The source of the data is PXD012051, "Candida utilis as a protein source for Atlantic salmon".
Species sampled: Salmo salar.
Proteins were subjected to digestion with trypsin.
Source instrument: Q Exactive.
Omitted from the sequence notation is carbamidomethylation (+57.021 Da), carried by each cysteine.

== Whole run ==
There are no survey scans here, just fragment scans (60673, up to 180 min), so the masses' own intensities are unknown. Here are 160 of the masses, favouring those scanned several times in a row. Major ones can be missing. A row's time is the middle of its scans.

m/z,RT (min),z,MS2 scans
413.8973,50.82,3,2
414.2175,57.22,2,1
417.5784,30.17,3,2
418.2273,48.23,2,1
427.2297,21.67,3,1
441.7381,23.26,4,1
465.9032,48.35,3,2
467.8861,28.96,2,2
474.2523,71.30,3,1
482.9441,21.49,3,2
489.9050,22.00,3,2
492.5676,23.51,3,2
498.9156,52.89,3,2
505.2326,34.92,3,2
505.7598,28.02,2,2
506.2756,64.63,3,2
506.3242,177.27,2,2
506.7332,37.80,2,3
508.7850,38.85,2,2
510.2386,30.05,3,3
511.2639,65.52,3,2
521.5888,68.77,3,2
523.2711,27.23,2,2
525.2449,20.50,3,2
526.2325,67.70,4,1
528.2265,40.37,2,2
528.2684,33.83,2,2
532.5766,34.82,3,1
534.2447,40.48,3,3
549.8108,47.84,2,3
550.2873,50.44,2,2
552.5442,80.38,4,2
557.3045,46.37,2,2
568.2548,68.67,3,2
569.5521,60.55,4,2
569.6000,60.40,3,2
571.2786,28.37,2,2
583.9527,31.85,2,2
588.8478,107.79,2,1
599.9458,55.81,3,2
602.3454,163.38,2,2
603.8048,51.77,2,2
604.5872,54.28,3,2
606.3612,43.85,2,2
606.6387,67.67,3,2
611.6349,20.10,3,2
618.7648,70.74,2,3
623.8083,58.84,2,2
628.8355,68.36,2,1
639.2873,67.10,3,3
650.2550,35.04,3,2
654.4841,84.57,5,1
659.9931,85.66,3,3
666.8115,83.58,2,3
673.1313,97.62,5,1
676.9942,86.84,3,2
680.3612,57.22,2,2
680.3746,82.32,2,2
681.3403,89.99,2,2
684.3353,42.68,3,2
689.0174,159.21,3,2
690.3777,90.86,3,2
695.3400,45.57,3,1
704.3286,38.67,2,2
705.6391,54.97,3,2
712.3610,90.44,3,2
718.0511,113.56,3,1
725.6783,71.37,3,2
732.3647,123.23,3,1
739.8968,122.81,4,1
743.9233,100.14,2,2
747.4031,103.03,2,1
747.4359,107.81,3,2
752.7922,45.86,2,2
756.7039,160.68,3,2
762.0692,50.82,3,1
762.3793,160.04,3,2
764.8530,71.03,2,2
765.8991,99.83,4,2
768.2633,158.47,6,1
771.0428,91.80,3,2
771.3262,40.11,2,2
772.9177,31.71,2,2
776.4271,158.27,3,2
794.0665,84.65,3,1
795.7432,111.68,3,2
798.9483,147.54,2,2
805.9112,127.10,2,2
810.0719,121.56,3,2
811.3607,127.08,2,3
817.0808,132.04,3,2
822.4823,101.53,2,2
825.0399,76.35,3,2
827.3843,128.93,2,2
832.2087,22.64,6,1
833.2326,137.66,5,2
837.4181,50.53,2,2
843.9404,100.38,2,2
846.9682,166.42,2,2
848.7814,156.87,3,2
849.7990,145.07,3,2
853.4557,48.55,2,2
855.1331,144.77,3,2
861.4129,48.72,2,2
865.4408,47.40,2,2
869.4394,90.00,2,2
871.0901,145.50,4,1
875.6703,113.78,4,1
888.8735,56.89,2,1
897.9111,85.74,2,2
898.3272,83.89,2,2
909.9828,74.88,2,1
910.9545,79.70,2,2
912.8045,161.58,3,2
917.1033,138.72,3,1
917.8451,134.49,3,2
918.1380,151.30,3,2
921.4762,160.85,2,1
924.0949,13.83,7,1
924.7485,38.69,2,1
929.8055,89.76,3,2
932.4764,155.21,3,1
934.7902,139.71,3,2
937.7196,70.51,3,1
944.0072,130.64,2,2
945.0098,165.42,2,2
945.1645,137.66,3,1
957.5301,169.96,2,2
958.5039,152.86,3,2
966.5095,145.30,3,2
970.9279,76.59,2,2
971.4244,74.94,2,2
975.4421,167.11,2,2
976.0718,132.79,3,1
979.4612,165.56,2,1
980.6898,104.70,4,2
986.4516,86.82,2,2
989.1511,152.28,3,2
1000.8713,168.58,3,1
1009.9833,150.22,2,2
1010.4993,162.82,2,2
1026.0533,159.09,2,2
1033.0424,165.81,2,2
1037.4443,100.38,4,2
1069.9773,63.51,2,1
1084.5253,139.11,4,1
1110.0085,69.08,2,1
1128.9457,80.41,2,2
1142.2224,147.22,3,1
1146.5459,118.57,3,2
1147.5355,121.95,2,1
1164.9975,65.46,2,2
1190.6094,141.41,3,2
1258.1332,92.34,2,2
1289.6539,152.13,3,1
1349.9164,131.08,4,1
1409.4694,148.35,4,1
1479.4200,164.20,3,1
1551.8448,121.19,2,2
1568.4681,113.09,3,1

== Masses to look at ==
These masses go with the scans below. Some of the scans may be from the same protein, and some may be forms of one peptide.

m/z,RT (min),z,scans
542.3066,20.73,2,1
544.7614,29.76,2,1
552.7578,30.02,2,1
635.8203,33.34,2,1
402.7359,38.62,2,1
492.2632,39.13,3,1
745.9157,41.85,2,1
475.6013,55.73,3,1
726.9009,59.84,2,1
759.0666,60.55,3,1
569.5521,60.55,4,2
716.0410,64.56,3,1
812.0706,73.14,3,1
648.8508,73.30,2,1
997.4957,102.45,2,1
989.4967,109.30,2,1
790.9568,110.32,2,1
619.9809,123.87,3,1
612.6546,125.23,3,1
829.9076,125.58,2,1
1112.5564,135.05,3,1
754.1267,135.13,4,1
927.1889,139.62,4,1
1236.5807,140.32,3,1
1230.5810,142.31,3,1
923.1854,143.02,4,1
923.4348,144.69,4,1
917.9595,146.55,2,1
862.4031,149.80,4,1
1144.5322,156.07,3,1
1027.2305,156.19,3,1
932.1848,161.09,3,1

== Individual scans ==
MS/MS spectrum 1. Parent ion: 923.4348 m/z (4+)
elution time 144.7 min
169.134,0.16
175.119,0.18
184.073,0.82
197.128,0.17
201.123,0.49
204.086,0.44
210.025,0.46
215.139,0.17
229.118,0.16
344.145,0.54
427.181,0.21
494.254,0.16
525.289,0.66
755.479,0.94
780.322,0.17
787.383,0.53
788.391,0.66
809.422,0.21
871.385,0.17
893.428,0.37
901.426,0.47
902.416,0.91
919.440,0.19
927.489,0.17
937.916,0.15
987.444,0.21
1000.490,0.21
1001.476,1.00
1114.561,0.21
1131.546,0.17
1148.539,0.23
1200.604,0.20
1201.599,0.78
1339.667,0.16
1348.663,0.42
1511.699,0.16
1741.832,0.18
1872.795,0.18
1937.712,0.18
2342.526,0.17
Possible sequences: {"MKQTVEAMQTILDDLTMDDYFSIVDFN(deam)HNVR": "fairly high"}
Matched peaks:
175.119 y1
197.128 int. TI-H2O
201.123 int. TV
215.139 int. TI
229.118 int. VE
344.145 int. LDD
525.289 y4
787.383 y6
788.391 b7
871.385 y14++
901.426 b8-H2O
902.416 y7
919.440 b8
987.444 y16++
1001.476 y8
1114.561 y9
1148.539 b10
1201.599 y10
1348.663 y11
1511.699 y12
1872.795 y15

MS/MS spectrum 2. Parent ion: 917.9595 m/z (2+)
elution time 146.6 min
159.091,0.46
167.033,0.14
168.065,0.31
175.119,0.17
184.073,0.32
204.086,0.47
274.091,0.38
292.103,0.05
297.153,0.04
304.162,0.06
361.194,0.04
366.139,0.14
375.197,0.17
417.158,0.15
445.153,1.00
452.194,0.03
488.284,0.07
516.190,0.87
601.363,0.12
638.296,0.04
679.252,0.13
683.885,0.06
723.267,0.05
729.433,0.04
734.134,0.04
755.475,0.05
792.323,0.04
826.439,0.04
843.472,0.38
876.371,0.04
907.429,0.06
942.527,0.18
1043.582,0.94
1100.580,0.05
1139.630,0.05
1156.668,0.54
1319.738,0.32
Possible sequences: {"(pyro)-QM(ox)WAYITVNQLLAER": "high"}
Matched peaks:
159.091 immonium W
175.119 y1
304.162 y2
375.197 y3
417.158 a3
445.153 b3
452.194 b4-CH4SO
488.284 y4
516.190 b4
601.363 y5
679.252 b5
729.433 y6
792.323 b6
826.439 y7-NH3
843.472 y7
876.371 b7-NH3
942.527 y8
1043.582 y9
1139.630 y10-NH3
1156.668 y10
1319.738 y11

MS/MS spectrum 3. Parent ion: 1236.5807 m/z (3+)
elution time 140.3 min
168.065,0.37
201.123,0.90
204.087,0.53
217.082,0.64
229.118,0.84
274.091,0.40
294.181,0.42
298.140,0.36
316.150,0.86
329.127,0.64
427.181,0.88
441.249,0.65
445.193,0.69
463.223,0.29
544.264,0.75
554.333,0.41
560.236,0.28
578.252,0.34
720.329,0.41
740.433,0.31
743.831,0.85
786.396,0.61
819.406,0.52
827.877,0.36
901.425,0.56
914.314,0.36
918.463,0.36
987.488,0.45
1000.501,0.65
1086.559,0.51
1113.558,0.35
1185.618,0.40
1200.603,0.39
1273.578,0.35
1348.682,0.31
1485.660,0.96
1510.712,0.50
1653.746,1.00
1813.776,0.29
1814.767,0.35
Possible sequences: {"MKQTVEAM(ox)QTILDDLTMDDYFSIVDFNHNVR selected as M+2": "very low", "M(ox)KQTVEAMQTILDDLTMDDYFSIVDFNHNVR selected as M+2": "very low", "MKQTVEAMQTILDDLTM(ox)DDYFSIVDFNHNVR selected as M+2": "very low"}
The site of the modification is ambiguous.
Matched peaks, taking the likeliest candidate:
786.396 y6
901.425 y7
1000.501 y8
1113.558 y9
1200.603 y10
1510.712 y12

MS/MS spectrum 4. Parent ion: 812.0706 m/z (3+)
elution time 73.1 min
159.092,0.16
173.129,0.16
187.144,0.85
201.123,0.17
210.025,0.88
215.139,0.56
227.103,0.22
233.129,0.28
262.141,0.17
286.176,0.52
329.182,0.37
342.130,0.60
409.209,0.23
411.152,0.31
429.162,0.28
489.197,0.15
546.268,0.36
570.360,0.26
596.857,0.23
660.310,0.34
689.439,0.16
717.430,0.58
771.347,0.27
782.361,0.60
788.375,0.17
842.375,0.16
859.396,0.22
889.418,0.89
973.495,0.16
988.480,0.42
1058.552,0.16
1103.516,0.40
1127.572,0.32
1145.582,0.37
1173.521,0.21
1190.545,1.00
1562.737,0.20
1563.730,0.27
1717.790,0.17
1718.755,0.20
Possible sequences: {"KITVQFPEDSVSDVTQNHFDK": "high"}
Matched peaks:
173.129 int. TV-CO
187.144 int. IT-CO
201.123 int. TV
215.139 int. IT
227.103 int. PE
262.141 y2
329.182 int. TVQ
342.130 int. PED
409.209 y3
429.162 int. PEDS
489.197 int. FPED
546.268 y4
570.360 b5
660.310 y5
689.439 a6
717.430 b6
771.347 y6-NH3
788.375 y6
859.396 y15++
889.418 y7
988.480 y8
1058.552 b9
1103.516 y9
1127.572 b10-H2O
1145.582 b10
1173.521 y10-NH3
1190.545 y10
1717.790 y15

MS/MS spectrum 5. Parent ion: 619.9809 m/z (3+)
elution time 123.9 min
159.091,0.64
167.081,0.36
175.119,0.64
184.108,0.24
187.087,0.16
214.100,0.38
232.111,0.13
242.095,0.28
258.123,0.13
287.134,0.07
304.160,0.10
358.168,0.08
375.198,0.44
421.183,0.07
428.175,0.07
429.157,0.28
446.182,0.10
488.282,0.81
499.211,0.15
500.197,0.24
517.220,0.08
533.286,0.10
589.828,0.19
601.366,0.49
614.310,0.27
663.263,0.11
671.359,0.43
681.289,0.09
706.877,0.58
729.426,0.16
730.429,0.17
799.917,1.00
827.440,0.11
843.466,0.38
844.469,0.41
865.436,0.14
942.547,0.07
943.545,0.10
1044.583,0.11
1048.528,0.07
Possible sequences: not identified

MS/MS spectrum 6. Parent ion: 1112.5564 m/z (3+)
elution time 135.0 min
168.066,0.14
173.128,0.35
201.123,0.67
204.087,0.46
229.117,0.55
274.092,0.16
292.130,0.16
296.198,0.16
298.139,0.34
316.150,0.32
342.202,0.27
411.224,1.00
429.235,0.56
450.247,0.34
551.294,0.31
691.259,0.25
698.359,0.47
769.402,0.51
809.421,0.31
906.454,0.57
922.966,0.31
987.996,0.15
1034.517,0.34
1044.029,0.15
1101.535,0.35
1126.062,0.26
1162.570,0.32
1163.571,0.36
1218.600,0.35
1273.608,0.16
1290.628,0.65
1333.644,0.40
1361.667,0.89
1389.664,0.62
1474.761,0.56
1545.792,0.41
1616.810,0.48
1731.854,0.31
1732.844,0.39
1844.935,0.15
Possible sequences: {"LDLSLQTEADYLELDAALAQQQHAFTGFAR": "high"}
Matched peaks:
201.123 a2
229.117 b2
298.139 int. DLS-H2O
316.150 int. DLS
342.202 b3
411.224 b4-H2O
429.235 b4
450.247 y4
551.294 y5
698.359 y6
769.402 y7
906.454 y8
922.966 y17++
1034.517 y9
1044.029 y19++
1162.570 y10
1163.571 y10 13C
1218.600 y22++
1273.608 y11-NH3
1290.628 y11
1333.644 y24++
1361.667 y12
1474.761 y13
1545.792 y14
1616.810 y15
1731.854 y16
1732.844 y16 13C
1844.935 y17

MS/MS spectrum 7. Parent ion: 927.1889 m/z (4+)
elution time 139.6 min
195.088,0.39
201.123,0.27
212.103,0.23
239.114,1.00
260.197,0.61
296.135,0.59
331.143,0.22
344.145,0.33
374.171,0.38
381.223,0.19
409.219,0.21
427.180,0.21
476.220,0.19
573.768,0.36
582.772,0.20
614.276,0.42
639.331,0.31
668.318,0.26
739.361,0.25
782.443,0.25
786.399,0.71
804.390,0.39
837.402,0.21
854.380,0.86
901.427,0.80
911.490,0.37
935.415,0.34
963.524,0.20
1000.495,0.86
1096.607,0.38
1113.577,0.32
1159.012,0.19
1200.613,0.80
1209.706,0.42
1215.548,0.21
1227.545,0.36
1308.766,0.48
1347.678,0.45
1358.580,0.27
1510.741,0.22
Possible sequences: {"M(ox)KQTVEAMQTILDDLTMDDYFSIVDFNHNVR": "fairly high"}
Matched peaks:
331.143 int. AMQ
344.145 int. LDD
573.768 b10-H2O++
582.772 b10++
639.331 y5
786.399 y6
804.390 b7
901.427 y7
1000.495 y8
1113.577 y9
1200.613 y10
1347.678 y11
1510.741 y12

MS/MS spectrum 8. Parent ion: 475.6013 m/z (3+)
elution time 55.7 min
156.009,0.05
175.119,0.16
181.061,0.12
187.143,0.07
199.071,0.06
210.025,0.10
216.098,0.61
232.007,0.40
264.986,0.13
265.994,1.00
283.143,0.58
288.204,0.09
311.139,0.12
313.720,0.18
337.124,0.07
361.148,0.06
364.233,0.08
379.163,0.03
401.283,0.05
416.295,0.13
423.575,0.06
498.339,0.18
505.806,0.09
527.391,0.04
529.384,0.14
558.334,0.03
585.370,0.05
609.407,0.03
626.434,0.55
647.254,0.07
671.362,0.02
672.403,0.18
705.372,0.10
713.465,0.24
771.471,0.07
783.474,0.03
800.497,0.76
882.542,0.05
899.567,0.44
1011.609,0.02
Possible sequences: {"FYSQVSSPLLRK": "high"}
Matched peaks:
216.098 int. SQ
283.143 a2
311.139 b2
313.720 y5++
361.148 int. YSQ-H2O
379.163 int. YSQ
416.295 y3
505.806 y9-NH3++
529.384 y4
609.407 y5-NH3
626.434 y5
713.465 y6
783.474 y7-NH3
800.497 y7
882.542 y8-NH3
899.567 y8

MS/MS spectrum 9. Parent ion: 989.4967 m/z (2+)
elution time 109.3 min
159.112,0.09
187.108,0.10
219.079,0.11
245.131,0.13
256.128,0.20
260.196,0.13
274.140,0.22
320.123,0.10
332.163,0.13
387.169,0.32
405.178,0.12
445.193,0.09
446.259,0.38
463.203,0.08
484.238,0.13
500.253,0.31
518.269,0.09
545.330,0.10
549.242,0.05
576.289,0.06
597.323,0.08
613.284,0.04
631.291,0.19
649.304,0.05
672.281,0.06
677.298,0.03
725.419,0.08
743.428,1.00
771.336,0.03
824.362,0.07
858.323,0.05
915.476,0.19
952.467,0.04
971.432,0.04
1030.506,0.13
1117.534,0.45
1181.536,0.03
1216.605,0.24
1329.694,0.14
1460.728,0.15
Possible sequences: {"SVSMIMLVSDGDPTVGEIK": "high"}
Matched peaks:
159.112 a2
187.108 b2
219.079 int. SM
245.131 int. MI
256.128 b3-H2O
260.196 y2
274.140 b3
332.163 int. SMI
387.169 b4-H2O
405.178 b4
446.259 y4
463.203 int. SMIM
484.238 int. PTVGE
500.253 b5-H2O
518.269 b5
545.330 y5
597.323 int. PTVGEI
631.291 b6-H2O
649.304 b6
725.419 y7-H2O
743.428 y7
915.476 y9
1030.506 y10
1117.534 y11
1216.605 y12
1329.694 y13
1460.728 y14

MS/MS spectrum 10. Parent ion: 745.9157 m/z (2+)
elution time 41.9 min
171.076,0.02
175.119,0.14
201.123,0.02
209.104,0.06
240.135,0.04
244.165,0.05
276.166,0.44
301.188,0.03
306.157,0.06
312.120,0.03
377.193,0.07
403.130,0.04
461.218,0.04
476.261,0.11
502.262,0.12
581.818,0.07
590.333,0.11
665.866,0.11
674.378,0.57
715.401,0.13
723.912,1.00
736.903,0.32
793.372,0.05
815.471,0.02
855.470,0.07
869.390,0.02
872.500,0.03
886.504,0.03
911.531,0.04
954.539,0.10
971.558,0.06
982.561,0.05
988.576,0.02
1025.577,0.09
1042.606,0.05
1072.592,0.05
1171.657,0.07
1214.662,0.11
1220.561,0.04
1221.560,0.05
Possible sequences: {"KFINSHFVLQTR selected as M+1": "very low", "M(ox)PTRQAIRMLTR selected as M+1": "very low"}
The evidence is split between these peptides.
Matched peaks, taking the likeliest candidate:
175.119 y1
276.166 b2
590.333 b5
736.903 precursor-NH3++
1214.662 b10

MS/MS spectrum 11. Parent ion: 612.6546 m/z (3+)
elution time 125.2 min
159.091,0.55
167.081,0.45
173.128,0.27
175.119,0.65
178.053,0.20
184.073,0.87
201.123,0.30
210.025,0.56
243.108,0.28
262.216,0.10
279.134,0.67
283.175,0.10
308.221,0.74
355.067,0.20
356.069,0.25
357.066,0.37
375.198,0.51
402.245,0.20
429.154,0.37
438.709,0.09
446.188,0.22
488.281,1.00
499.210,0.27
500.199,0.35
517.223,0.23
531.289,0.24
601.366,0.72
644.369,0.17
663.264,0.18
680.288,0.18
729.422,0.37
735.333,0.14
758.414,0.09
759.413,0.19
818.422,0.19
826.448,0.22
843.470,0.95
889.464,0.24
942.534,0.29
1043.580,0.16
Against scan 2, this peptide measures about 1.04 Da heavier. Shared peaks include scan 2's y1, y3, y4, y5, y6, y7, y8 and y9. Shifted by that mass: scan 2's b3 to 446.188, b4 to 517.223, b5 to 680.288.
Possible sequences: {"QMWAYITVNQLLAER": "high"}
Matched peaks:
159.091 immonium W
173.128 int. TV-CO
175.119 y1
201.123 int. TV
243.108 int. NQ
375.198 y3
429.154 b3-NH3
446.188 b3
488.281 y4
499.210 b4-H2O
500.199 b4-NH3
517.223 b4
601.366 y5
663.264 b5-NH3
680.288 b5
729.422 y6
826.448 y7-NH3
843.470 y7
942.534 y8
1043.580 y9

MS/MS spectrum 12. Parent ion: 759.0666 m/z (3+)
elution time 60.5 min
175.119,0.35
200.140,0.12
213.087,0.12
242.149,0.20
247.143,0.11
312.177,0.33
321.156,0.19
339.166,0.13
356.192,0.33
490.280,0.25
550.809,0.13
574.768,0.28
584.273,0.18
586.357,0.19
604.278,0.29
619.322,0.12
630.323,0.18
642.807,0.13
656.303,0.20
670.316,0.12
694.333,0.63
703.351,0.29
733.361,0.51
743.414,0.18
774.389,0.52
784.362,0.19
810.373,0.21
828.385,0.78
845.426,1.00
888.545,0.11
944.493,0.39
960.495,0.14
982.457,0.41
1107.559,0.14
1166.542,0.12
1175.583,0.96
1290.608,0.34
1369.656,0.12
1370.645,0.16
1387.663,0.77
Possible sequences: {"KYIQNIKPN(deam)GGTNINEALMR": "fairly high"}
Matched peaks:
175.119 y1
213.087 int. PN(deam)
242.149 int. IQ
356.192 int. IQN
490.280 y4
550.809 b9++
619.322 y5
630.323 b5-NH3
694.333 y13++
733.361 y6
743.414 b6-NH3
960.495 y8
1175.583 y11
1290.608 y12
1369.656 y13-H2O
1370.645 y13-NH3
1387.663 y13

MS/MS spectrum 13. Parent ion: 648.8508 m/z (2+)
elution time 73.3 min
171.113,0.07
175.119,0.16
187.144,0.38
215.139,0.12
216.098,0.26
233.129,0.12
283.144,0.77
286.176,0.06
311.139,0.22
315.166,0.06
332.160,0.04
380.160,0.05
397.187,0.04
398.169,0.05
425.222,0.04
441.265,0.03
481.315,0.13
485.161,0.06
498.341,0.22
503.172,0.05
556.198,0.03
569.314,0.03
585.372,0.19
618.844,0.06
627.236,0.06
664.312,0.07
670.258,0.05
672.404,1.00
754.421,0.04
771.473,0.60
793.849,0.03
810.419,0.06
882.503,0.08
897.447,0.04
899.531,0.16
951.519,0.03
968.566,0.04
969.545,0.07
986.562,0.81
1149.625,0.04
Against scan 8, this peptide measures about 128.10 Da lighter. Recurring here: scan 8's b2. Moved by the same mass: that scan's y5 to 498.341 (y4 here), y6 to 585.372 (y5 here), y7 to 672.404 (y6 here), y8 to 771.473 (y7 here).
Possible sequences: {"FYSQVSSPLLR": "high"}
Matched peaks:
175.119 y1
216.098 int. SQ
283.144 a2
311.139 b2
315.166 int. SQV
380.160 b3-H2O
398.169 b3
441.265 y8-H2O++
481.315 y4-NH3
498.341 y4
585.372 y5
672.404 y6
771.473 y7
882.503 y8-NH3
899.531 y8
986.562 y9
1149.625 y10

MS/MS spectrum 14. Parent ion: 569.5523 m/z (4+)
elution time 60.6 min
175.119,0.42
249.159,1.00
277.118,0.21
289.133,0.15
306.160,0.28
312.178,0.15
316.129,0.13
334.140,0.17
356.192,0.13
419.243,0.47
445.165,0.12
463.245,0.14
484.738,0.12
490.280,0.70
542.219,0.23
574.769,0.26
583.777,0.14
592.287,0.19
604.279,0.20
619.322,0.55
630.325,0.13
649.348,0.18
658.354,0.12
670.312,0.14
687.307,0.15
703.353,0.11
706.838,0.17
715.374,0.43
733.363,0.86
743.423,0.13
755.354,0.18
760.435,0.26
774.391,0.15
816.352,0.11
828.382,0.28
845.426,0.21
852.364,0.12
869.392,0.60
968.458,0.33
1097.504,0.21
Same neutral mass as scan 12, in a different charge state and at about the same time. Shared peaks include that scan's y1, y4, y5 and y6.
Possible sequences: {"KYIQNIKPN(deam)GGTNINEALMR": "medium"}
Matched peaks:
175.119 y1
289.133 y2-NH3
306.160 y2
356.192 int. IQN
419.243 y3
490.280 y4
542.219 int. PN(deam)GGTN
619.322 y5
630.325 b5-NH3
649.348 b12-H2O++
658.354 b12++
715.374 b13++
733.363 y6
760.435 b6

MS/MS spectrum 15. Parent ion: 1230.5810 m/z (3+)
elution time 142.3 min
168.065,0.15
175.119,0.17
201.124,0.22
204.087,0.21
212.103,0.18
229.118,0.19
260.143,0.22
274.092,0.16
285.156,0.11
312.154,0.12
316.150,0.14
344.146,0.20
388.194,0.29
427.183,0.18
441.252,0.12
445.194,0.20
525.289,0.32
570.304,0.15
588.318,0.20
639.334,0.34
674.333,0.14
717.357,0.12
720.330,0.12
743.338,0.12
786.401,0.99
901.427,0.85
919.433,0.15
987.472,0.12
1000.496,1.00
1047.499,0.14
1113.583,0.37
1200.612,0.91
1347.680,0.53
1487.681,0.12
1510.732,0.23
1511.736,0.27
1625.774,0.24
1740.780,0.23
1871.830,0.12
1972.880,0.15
Compared with scan 1, this peptide measures about 0.99 Da lighter. Recurring here: that scan's b8, y1 and y4. Moved by the same mass: scan 1's y6 to 786.401, y7 to 901.427, y8 to 1000.496, y9 to 1113.583, y10 to 1200.612.
Possible sequences: {"MKQTVEAMQTILDDLTMDDYFSIVDFNHNVR": "high"}
Matched peaks:
175.119 y1
201.124 int. TV
229.118 int. VE
260.143 b2
344.146 int. LDD
445.194 int. DDLT
525.289 y4
570.304 b5-H2O
588.318 b5
639.334 y5
674.333 y11++
717.357 b6
786.401 y6
901.427 y7
919.433 b8
1000.496 y8
1047.499 b9
1113.583 y9
1200.612 y10
1347.680 y11
1510.732 y12
1511.736 y12 13C
1625.774 y13
1740.780 y14
1871.830 y15
1972.880 y16

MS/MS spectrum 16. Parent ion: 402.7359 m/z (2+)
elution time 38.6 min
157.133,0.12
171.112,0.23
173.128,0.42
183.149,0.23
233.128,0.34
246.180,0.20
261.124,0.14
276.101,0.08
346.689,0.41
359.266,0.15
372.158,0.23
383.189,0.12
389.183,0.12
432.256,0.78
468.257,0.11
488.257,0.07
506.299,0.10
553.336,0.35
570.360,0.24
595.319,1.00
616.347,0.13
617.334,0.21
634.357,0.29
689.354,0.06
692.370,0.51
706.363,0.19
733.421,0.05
Possible sequences: {"AVQM(ox)LVK": "high"}
Matched peaks:
171.112 b2
246.180 y2
359.266 y3
506.299 y4
570.360 y5-CH4SO
617.334 y5-NH3
634.357 y5
733.421 y6

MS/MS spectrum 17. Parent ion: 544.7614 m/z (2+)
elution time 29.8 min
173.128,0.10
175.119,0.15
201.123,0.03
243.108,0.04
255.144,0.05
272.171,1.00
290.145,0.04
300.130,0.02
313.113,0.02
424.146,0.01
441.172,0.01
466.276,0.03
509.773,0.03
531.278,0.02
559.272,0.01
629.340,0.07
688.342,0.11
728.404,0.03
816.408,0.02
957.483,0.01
Possible sequences: {"ASNQGMIDPR": "fairly high"}
Matched peaks:
175.119 y1
243.108 int. NQ
255.144 y2-NH3
272.171 y2
300.130 int. NQG
441.172 b5-NH3
688.342 y6
816.408 y7

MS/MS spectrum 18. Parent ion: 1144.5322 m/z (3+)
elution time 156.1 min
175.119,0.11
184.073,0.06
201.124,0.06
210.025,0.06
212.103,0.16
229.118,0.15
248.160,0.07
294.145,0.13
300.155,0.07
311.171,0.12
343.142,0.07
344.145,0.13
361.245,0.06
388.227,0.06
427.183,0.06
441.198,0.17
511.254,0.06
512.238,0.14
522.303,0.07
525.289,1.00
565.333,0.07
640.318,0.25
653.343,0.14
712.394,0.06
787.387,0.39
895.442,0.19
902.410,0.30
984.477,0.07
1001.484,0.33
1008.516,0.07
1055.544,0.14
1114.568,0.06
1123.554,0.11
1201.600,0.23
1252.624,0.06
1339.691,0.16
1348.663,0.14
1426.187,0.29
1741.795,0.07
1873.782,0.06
Compared with scan 1, this peptide measures about 259.14 Da lighter. Shared peaks include that scan's y1, y4, y6, y7, y8, y9, y10 and y11.
Possible sequences: {"QTVEAMQTILDDLTMDDYFSIVDFN(deam)HNVR": "fairly high"}
Matched peaks:
175.119 y1
201.124 int. TV
212.103 b2-H2O
229.118 int. VE
300.155 int. VEA
311.171 b3-H2O
344.145 int. LDD
388.227 y3
441.198 b4-NH3
511.254 b5-H2O
512.238 b5-NH3
525.289 y4
640.318 y5
787.387 y6
902.410 y7
984.477 b9-H2O
1001.484 y8
1114.568 y9
1201.600 y10
1348.663 y11
1741.795 y14

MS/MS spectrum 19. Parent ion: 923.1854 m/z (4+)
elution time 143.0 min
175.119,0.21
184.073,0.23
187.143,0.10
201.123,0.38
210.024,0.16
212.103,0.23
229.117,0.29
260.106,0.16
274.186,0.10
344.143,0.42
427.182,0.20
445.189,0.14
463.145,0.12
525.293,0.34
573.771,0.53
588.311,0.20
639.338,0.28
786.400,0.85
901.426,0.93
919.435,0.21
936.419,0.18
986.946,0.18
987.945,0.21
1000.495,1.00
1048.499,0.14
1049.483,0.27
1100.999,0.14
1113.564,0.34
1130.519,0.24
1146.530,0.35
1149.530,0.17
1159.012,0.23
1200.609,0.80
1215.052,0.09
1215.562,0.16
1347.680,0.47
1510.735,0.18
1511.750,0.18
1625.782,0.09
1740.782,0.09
Same neutral mass as scan 15, in a different charge state. Shared peaks include that scan's y7, y8, y9, y10, y11, y12, y13 and y14.
Possible sequences: {"MKQTVEAMQTILDDLTMDDYFSIVDFNHNVR": "high"}
Matched peaks:
175.119 y1
201.123 int. TV
229.117 int. VE
260.106 int. MQ
274.186 y2
344.143 int. LDD
445.189 int. DDLT
463.145 int. TMDD
525.293 y4
588.311 b5
639.338 y5
786.400 y6
901.426 y7
919.435 b8
936.419 y15++
986.946 y16++
1000.495 y8
1100.999 y18++
1113.564 y9
1130.519 b10-H2O
1200.609 y10
1215.052 y20++
1215.562 y20++ 13C
1347.680 y11
1510.735 y12
1511.750 y12 13C
1625.782 y13
1740.782 y14

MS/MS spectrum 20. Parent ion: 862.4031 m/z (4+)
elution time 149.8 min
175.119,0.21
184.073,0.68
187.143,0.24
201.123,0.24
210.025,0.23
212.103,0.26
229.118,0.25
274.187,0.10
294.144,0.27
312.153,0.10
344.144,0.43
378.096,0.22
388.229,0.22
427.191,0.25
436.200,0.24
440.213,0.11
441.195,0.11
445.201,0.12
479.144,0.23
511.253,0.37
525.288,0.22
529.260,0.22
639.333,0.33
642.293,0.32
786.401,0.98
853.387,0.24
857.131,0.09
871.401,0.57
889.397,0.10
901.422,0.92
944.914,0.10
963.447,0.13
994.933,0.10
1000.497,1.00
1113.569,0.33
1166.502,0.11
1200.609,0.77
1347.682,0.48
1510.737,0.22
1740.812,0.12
Compared with scan 7, this peptide measures about 259.14 Da lighter. The peaks in common include that scan's y5, y6, y7, y8, y9, y10, y11 and y12.
Possible sequences: {"QTVEAMQTILDDLTM(ox)DDYFSIVDFNHNVR": "high"}
Matched peaks:
175.119 y1
201.123 int. TV
212.103 b2-H2O
229.118 int. VE
274.187 y2
312.153 b3-NH3
344.144 int. LDD
378.096 int. M(ox)DD
388.229 y3
440.213 b4-H2O
441.195 b4-NH3
479.144 int. TM(ox)DD
511.253 b5-H2O
525.288 y4
529.260 b5
639.333 y5
642.293 b6-H2O
786.401 y6
853.387 y21+++
871.401 b8-H2O
889.397 b8
901.422 y7
994.933 y16++
1000.497 y8
1113.569 y9
1166.502 y19++
1200.609 y10
1347.682 y11
1510.737 y12
1740.812 y14

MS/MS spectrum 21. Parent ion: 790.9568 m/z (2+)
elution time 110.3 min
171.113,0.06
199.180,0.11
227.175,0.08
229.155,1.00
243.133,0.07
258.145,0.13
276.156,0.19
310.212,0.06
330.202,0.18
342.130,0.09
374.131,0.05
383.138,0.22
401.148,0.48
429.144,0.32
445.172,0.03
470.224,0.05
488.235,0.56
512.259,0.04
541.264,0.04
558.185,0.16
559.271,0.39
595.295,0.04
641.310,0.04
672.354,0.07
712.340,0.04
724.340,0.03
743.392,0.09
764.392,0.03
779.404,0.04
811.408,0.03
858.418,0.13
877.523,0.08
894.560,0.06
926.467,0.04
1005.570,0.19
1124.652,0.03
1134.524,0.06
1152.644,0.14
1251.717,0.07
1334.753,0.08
Possible sequences: {"ILTLAVEHQFVTPL": "fairly high"}
Matched peaks:
199.180 a2
227.175 b2
229.155 y2
310.212 b3-H2O
330.202 y3
512.259 int. HQFV
877.523 b8
1005.570 b9
1124.652 a10
1152.644 b10
1251.717 b11
1334.753 b12-H2O

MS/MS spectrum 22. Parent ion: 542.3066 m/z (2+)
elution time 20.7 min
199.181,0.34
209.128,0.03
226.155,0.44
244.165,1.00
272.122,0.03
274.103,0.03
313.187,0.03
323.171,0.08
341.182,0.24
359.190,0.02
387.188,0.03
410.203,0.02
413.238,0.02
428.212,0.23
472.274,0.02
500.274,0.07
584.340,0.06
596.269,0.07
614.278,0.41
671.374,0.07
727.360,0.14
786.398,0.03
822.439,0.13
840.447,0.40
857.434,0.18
Possible sequences: {"LLADSPKDPK": "high"}
Matched peaks:
199.181 a2
226.155 y2-H2O
244.165 y2
274.103 int. ADS
313.187 int. SPK
341.182 y3-H2O
359.190 y3
387.188 int. LADS
413.238 b4
428.212 int. DSPK
472.274 a5
500.274 b5
584.340 y5
671.374 y6
786.398 y7
822.439 b8-H2O
840.447 b8
857.434 y8

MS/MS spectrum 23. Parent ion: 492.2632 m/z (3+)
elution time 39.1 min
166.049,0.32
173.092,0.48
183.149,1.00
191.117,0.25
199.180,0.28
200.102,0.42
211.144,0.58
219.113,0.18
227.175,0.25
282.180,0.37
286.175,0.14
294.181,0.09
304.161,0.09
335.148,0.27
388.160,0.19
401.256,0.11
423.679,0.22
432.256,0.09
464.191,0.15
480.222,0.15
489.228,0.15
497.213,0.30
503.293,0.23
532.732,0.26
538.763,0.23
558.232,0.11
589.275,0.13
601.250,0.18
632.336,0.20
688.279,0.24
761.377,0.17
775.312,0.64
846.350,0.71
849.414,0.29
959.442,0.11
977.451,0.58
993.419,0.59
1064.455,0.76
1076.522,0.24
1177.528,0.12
Possible sequences: {"TALLVESEEAKER": "high"}
Matched peaks:
173.092 b2
286.175 b3
304.161 y2
432.256 y3
480.222 y8-H2O++
489.228 y8++
503.293 y4
538.763 y9++
632.336 y5
761.377 y6
959.442 y8-H2O
977.451 y8
1076.522 y9

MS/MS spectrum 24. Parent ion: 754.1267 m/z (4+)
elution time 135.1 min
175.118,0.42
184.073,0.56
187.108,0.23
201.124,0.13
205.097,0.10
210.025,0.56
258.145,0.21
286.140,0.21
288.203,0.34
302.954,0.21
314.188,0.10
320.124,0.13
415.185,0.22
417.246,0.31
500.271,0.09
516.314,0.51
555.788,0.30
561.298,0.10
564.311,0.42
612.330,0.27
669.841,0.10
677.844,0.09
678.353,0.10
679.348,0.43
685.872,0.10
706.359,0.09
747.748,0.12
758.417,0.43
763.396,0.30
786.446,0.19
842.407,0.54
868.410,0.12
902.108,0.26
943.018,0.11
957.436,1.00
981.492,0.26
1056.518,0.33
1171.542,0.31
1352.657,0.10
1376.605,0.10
Possible sequences: {"KVMREEFSLFSLGIGFDVDYDFLER selected as M+1": "fairly high"}
Matched peaks:
175.118 y1
258.145 int. SLG
320.124 int. GFD
417.246 y3
564.311 y4
677.844 b11++
679.348 y5
842.407 y6
957.436 y7
1056.518 y8
1171.542 y9

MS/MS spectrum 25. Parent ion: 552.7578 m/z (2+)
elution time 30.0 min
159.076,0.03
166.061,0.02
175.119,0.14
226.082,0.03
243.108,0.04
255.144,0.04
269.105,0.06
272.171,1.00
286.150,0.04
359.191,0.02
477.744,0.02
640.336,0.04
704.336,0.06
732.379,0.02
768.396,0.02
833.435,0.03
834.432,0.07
Relative to scan 17, the neutral mass is about 15.99 Da heavier. Shared peaks include scan 17's y1 and y2. Moved by the same mass: scan 17's y6 to 704.336.
Possible sequences: {"ASNQGM(ox)IDPR": "fairly high"}
Matched peaks:
159.076 b2
175.119 y1
243.108 int. NQ
255.144 y2-NH3
272.171 y2
704.336 y6
768.396 y7-CH4SO

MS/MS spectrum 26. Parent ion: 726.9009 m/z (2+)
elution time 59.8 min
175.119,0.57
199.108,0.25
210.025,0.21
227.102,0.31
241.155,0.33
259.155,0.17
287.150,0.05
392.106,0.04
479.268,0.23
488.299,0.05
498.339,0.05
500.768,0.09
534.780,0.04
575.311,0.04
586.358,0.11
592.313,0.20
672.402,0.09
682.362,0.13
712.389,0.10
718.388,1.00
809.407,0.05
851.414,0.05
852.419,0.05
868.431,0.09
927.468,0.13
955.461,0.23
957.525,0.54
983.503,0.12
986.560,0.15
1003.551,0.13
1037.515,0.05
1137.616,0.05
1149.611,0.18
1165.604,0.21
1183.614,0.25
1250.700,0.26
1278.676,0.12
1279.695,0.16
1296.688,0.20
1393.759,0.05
Compared with scan 13, the neutral mass is about 156.10 Da heavier. Shared peaks include that scan's y1, y4, y6, y9 and y10.
Possible sequences: {"RFYSQVSSPLLR": "high"}
Matched peaks:
175.119 y1
287.150 b2-NH3
498.339 y4
575.311 y10++
672.402 y6
718.388 precursor-NH3++
868.431 b7
927.468 a8
955.461 b8
986.560 y9
1149.611 y10
1165.604 b10
1278.676 b11
1296.688 y11

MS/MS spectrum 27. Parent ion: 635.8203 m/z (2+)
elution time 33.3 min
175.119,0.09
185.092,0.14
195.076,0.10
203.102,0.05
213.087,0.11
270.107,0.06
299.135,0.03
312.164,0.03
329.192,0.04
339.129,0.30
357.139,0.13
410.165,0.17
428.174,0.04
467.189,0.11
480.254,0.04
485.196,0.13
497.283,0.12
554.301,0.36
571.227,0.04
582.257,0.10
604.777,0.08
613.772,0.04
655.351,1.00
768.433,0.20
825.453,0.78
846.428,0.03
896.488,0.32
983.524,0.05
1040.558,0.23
Possible sequences: {"ETGSAGITGPAGPR": "high"}
Matched peaks:
175.119 y1
203.102 a2
213.087 b2-H2O
270.107 b3-H2O
312.164 y3-NH3
329.192 y3
357.139 b4-H2O
428.174 b5-H2O
480.254 y5-NH3
485.196 b6-H2O
497.283 y5
554.301 y6
655.351 y7
768.433 y8
825.453 y9
896.488 y10
983.524 y11

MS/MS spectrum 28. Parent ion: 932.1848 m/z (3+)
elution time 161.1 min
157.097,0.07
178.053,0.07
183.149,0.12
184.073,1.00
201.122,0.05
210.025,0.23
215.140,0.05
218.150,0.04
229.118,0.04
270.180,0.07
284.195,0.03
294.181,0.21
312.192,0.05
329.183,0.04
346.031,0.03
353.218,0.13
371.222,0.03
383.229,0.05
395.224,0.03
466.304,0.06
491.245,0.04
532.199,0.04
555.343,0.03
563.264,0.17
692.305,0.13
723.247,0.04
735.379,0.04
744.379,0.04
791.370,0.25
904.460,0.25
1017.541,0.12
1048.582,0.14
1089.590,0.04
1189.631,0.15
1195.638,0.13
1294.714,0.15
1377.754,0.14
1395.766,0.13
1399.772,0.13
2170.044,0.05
Possible sequences: {"(carb)-ILTLAVEHQFVTPLTALLVESEEAK": "medium"}
Matched peaks:
157.097 b1
201.122 y2-NH3
215.140 int. LT
218.150 y2
229.118 int. VE
270.180 b2
284.195 int. LAV
294.181 int. TPL-H2O
312.192 int. TPL
329.183 y3-H2O
353.218 b3-H2O
371.222 b3
383.229 int. PLTA
466.304 b4-H2O
555.343 b5
563.264 y5
692.305 y6
791.370 y7
904.460 y8
1017.541 y9
1048.582 b9
1189.631 y11
1195.638 b10
1294.714 b11
1377.754 b12-H2O
1395.766 b12
1399.772 y13

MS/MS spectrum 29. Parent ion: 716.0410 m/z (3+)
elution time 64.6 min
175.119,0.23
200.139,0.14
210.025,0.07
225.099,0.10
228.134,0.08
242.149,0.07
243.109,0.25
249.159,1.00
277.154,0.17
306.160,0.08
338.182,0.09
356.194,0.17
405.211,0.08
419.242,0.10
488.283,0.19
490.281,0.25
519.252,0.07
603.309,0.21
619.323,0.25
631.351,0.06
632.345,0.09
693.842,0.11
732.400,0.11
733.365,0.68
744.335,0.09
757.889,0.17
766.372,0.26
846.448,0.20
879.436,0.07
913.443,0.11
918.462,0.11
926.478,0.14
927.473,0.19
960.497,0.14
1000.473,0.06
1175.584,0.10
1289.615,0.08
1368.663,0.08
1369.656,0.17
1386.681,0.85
Against scan 12, this peptide measures about 129.08 Da lighter. Shared peaks include that scan's y1, y4, y5, y6, y8 and y11.
Possible sequences: {"YIQNIKPNGGTNINEALMR": "high"}
Matched peaks:
175.119 y1
200.139 int. NI-CO
228.134 int. NI
242.149 int. IQ
243.109 int. QN
249.159 a2
277.154 b2
306.160 y2
356.194 int. IQN
405.211 b3
419.242 y3
490.281 y4
519.252 b4
619.323 y5
632.345 b5
693.842 y13++
733.365 y6
757.889 y14++
846.448 y7
926.478 y17-H2O++
960.497 y8
1175.584 y11
1289.615 y12
1368.663 y13-H2O
1369.656 y13-NH3
1386.681 y13

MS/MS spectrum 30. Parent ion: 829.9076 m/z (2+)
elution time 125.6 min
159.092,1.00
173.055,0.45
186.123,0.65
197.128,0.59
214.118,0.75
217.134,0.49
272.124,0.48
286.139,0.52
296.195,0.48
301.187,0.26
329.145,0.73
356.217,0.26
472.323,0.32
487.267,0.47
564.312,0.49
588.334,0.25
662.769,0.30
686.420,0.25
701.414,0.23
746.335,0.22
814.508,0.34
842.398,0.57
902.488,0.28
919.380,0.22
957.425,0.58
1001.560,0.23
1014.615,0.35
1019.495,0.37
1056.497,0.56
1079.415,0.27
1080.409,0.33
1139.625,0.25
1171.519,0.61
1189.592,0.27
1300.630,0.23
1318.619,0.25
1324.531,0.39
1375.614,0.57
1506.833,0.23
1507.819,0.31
Possible sequences: {"LGIGFDVDYDFLER": "high"}
Matched peaks:
564.312 y4
842.398 y6
957.425 y7
1056.497 y8
1171.519 y9
1318.619 y10
1375.614 y11

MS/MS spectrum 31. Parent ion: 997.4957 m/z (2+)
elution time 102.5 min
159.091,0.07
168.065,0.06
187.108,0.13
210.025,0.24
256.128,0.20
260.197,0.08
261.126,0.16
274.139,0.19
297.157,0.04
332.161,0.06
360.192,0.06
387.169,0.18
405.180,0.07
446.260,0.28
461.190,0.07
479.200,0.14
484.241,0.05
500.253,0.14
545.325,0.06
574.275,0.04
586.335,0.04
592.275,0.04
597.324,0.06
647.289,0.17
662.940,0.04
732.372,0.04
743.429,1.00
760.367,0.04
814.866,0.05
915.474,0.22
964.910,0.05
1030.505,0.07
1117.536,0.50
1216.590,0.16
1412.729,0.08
Against scan 9, the neutral mass is about 16.00 Da heavier. The peaks in common include that scan's b4, y2, y4, y5, y7, y9, y10 and y11.
Possible sequences: {"SVSMIM(ox)LVSDGDPTVGEIK": "high"}
Matched peaks:
187.108 b2
256.128 b3-H2O
260.197 y2
261.126 int. IM(ox)
274.139 b3
332.161 int. SMI
360.192 int. M(ox)LV
387.169 b4-H2O
405.180 b4
446.260 y4
479.200 int. SMIM(ox)
484.241 int. PTVGE
500.253 b5-H2O
545.325 y5
597.324 int. PTVGEI
647.289 b6-H2O
743.429 y7
760.367 b7-H2O
915.474 y9
1030.505 y10
1117.536 y11
1412.729 y14-CH4SO

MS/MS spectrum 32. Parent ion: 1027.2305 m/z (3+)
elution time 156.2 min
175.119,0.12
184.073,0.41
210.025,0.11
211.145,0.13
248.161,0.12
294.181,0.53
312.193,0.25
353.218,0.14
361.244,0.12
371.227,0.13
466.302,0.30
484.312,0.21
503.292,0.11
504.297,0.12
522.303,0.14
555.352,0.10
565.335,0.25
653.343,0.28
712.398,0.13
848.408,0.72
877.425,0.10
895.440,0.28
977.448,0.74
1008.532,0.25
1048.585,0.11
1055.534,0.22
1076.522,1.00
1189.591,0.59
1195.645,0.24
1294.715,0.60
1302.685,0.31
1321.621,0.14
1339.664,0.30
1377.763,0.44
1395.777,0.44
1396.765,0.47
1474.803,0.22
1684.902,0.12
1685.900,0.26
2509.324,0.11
Compared with scan 23, the neutral mass is about 1604.90 Da heavier. Shared peaks include scan 23's y4, y8 and y9.
Possible sequences: {"(carb)-ILTLAVEHQFVTPLTALLVESEEAKER": "low"}
Matched peaks:
175.119 y1
211.145 int. PL
294.181 int. TPL-H2O
312.193 int. TPL
353.218 b3-H2O
371.227 b3
466.302 b4-H2O
484.312 b4
503.292 y4
555.352 b5
848.408 y7
977.448 y8
1048.585 b9
1076.522 y9
1189.591 y10
1195.645 b10
1294.715 b11
1302.685 y11
1377.763 b12-H2O
1395.777 b12
1396.765 y25-H2O++
1684.902 y15

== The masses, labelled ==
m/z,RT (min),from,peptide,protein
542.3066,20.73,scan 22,LLADSPKDPK,Inter-alpha-trypsin inhibitor heavy chain H2 (A0A1S3SG78)
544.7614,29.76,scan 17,ASNQGMIDPR,Inter-alpha-trypsin inhibitor heavy chain H2 (A0A1S3SG78)
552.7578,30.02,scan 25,ASNQGM(ox)IDPR,Inter-alpha-trypsin inhibitor heavy chain H2 (A0A1S3SG78)
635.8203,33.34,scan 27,ETGSAGITGPAGPR,Collagen alpha-2(I) chain isoform X1 (A0A1S3Q205)
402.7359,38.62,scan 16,AVQM(ox)LVK,Inter-alpha-trypsin inhibitor heavy chain H2 (A0A1S3SG78)
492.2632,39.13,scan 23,TALLVESEEAKER,Inter-alpha-trypsin inhibitor heavy chain H2 (A0A1S3SG78)
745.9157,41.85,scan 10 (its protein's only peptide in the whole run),KFINSHFVLQTR selected as M+1 (only a guess),"guanylate cyclase (A0ABM3C8Q4), if the peptide is right (rests on one peptide)"
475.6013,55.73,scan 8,FYSQVSSPLLRK,Inter-alpha-trypsin inhibitor heavy chain H2 (A0A1S3SG78)
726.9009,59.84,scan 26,RFYSQVSSPLLR,Inter-alpha-trypsin inhibitor heavy chain H2 (A0A1S3SG78)
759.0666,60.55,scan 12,KYIQNIKPN(deam)GGTNINEALMR,Inter-alpha-trypsin inhibitor heavy chain H2 (A0A1S3SG78)
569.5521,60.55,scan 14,KYIQNIKPN(deam)GGTNINEALMR (uncertain),"Inter-alpha-trypsin inhibitor heavy chain H2 (A0A1S3SG78), if the peptide is right"
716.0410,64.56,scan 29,YIQNIKPNGGTNINEALMR,Inter-alpha-trypsin inhibitor heavy chain H2 (A0A1S3SG78)
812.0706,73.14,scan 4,KITVQFPEDSVSDVTQNHFDK,Inter-alpha-trypsin inhibitor heavy chain H2 (A0A1S3SG78)
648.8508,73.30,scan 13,FYSQVSSPLLR,Inter-alpha-trypsin inhibitor heavy chain H2 (A0A1S3SG78)
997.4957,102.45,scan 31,SVSMIM(ox)LVSDGDPTVGEIK,Inter-alpha-trypsin inhibitor heavy chain H2 (A0A1S3SG78)
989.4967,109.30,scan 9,SVSMIMLVSDGDPTVGEIK,Inter-alpha-trypsin inhibitor heavy chain H2 (A0A1S3SG78)
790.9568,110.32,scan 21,ILTLAVEHQFVTPL,Inter-alpha-trypsin inhibitor heavy chain H2 (A0A1S3SG78)
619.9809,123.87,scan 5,unknown,-
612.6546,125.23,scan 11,QMWAYITVNQLLAER,Inter-alpha-trypsin inhibitor heavy chain H2 (A0A1S3SG78)
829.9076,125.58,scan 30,LGIGFDVDYDFLER,Inter-alpha-trypsin inhibitor heavy chain H2 (A0A1S3SG78)
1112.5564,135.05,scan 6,LDLSLQTEADYLELDAALAQQQHAFTGFAR,Inter-alpha-trypsin inhibitor heavy chain H2 (A0A1S3SG78)
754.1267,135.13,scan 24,KVMREEFSLFSLGIGFDVDYDFLER selected as M+1,Inter-alpha-trypsin inhibitor heavy chain H2 (A0A1S3SG78)
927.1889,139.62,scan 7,M(ox)KQTVEAMQTILDDLTMDDYFSIVDFNHNVR,Inter-alpha-trypsin inhibitor heavy chain H2 (A0A1S3SG78)
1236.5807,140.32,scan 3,MKQTVEAM(ox)QTILDDLTMDDYFSIVDFNHNVR selected as M+2 (only a guess),"Inter-alpha-trypsin inhibitor heavy chain H2 (A0A1S3SG78), if the peptide is right"
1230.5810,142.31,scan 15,MKQTVEAMQTILDDLTMDDYFSIVDFNHNVR,Inter-alpha-trypsin inhibitor heavy chain H2 (A0A1S3SG78)
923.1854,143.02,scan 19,MKQTVEAMQTILDDLTMDDYFSIVDFNHNVR,Inter-alpha-trypsin inhibitor heavy chain H2 (A0A1S3SG78)
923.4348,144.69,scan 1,MKQTVEAMQTILDDLTMDDYFSIVDFN(deam)HNVR,Inter-alpha-trypsin inhibitor heavy chain H2 (A0A1S3SG78)
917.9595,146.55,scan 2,(pyro)-QM(ox)WAYITVNQLLAER,Inter-alpha-trypsin inhibitor heavy chain H2 (A0A1S3SG78)
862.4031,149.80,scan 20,QTVEAMQTILDDLTM(ox)DDYFSIVDFNHNVR,Inter-alpha-trypsin inhibitor heavy chain H2 (A0A1S3SG78)
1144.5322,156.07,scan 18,QTVEAMQTILDDLTMDDYFSIVDFN(deam)HNVR,Inter-alpha-trypsin inhibitor heavy chain H2 (A0A1S3SG78)
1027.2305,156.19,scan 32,(carb)-ILTLAVEHQFVTPLTALLVESEEAKER (uncertain),"Inter-alpha-trypsin inhibitor heavy chain H2 (A0A1S3SG78), if the peptide is right"
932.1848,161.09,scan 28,(carb)-ILTLAVEHQFVTPLTALLVESEEAK (uncertain),"Inter-alpha-trypsin inhibitor heavy chain H2 (A0A1S3SG78), if the peptide is right"

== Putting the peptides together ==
- Scans 1, 2, 4, 6, 7, 8, 9, 11, 12, 13, 15, 16, 17, 18, 19, 20, 21, 22, 23, 24, 25, 26, 29, 30 and 31: 18 peptides of Inter-alpha-trypsin inhibitor heavy chain H2 (LOC106609267, A0A1S3SG78). These scans cover residues 317-347, 366-421, 431-455, 479-511, 543-587 and 603-639 of its 941 residues. Scans 3, 14, 28 and 32 may belong here too.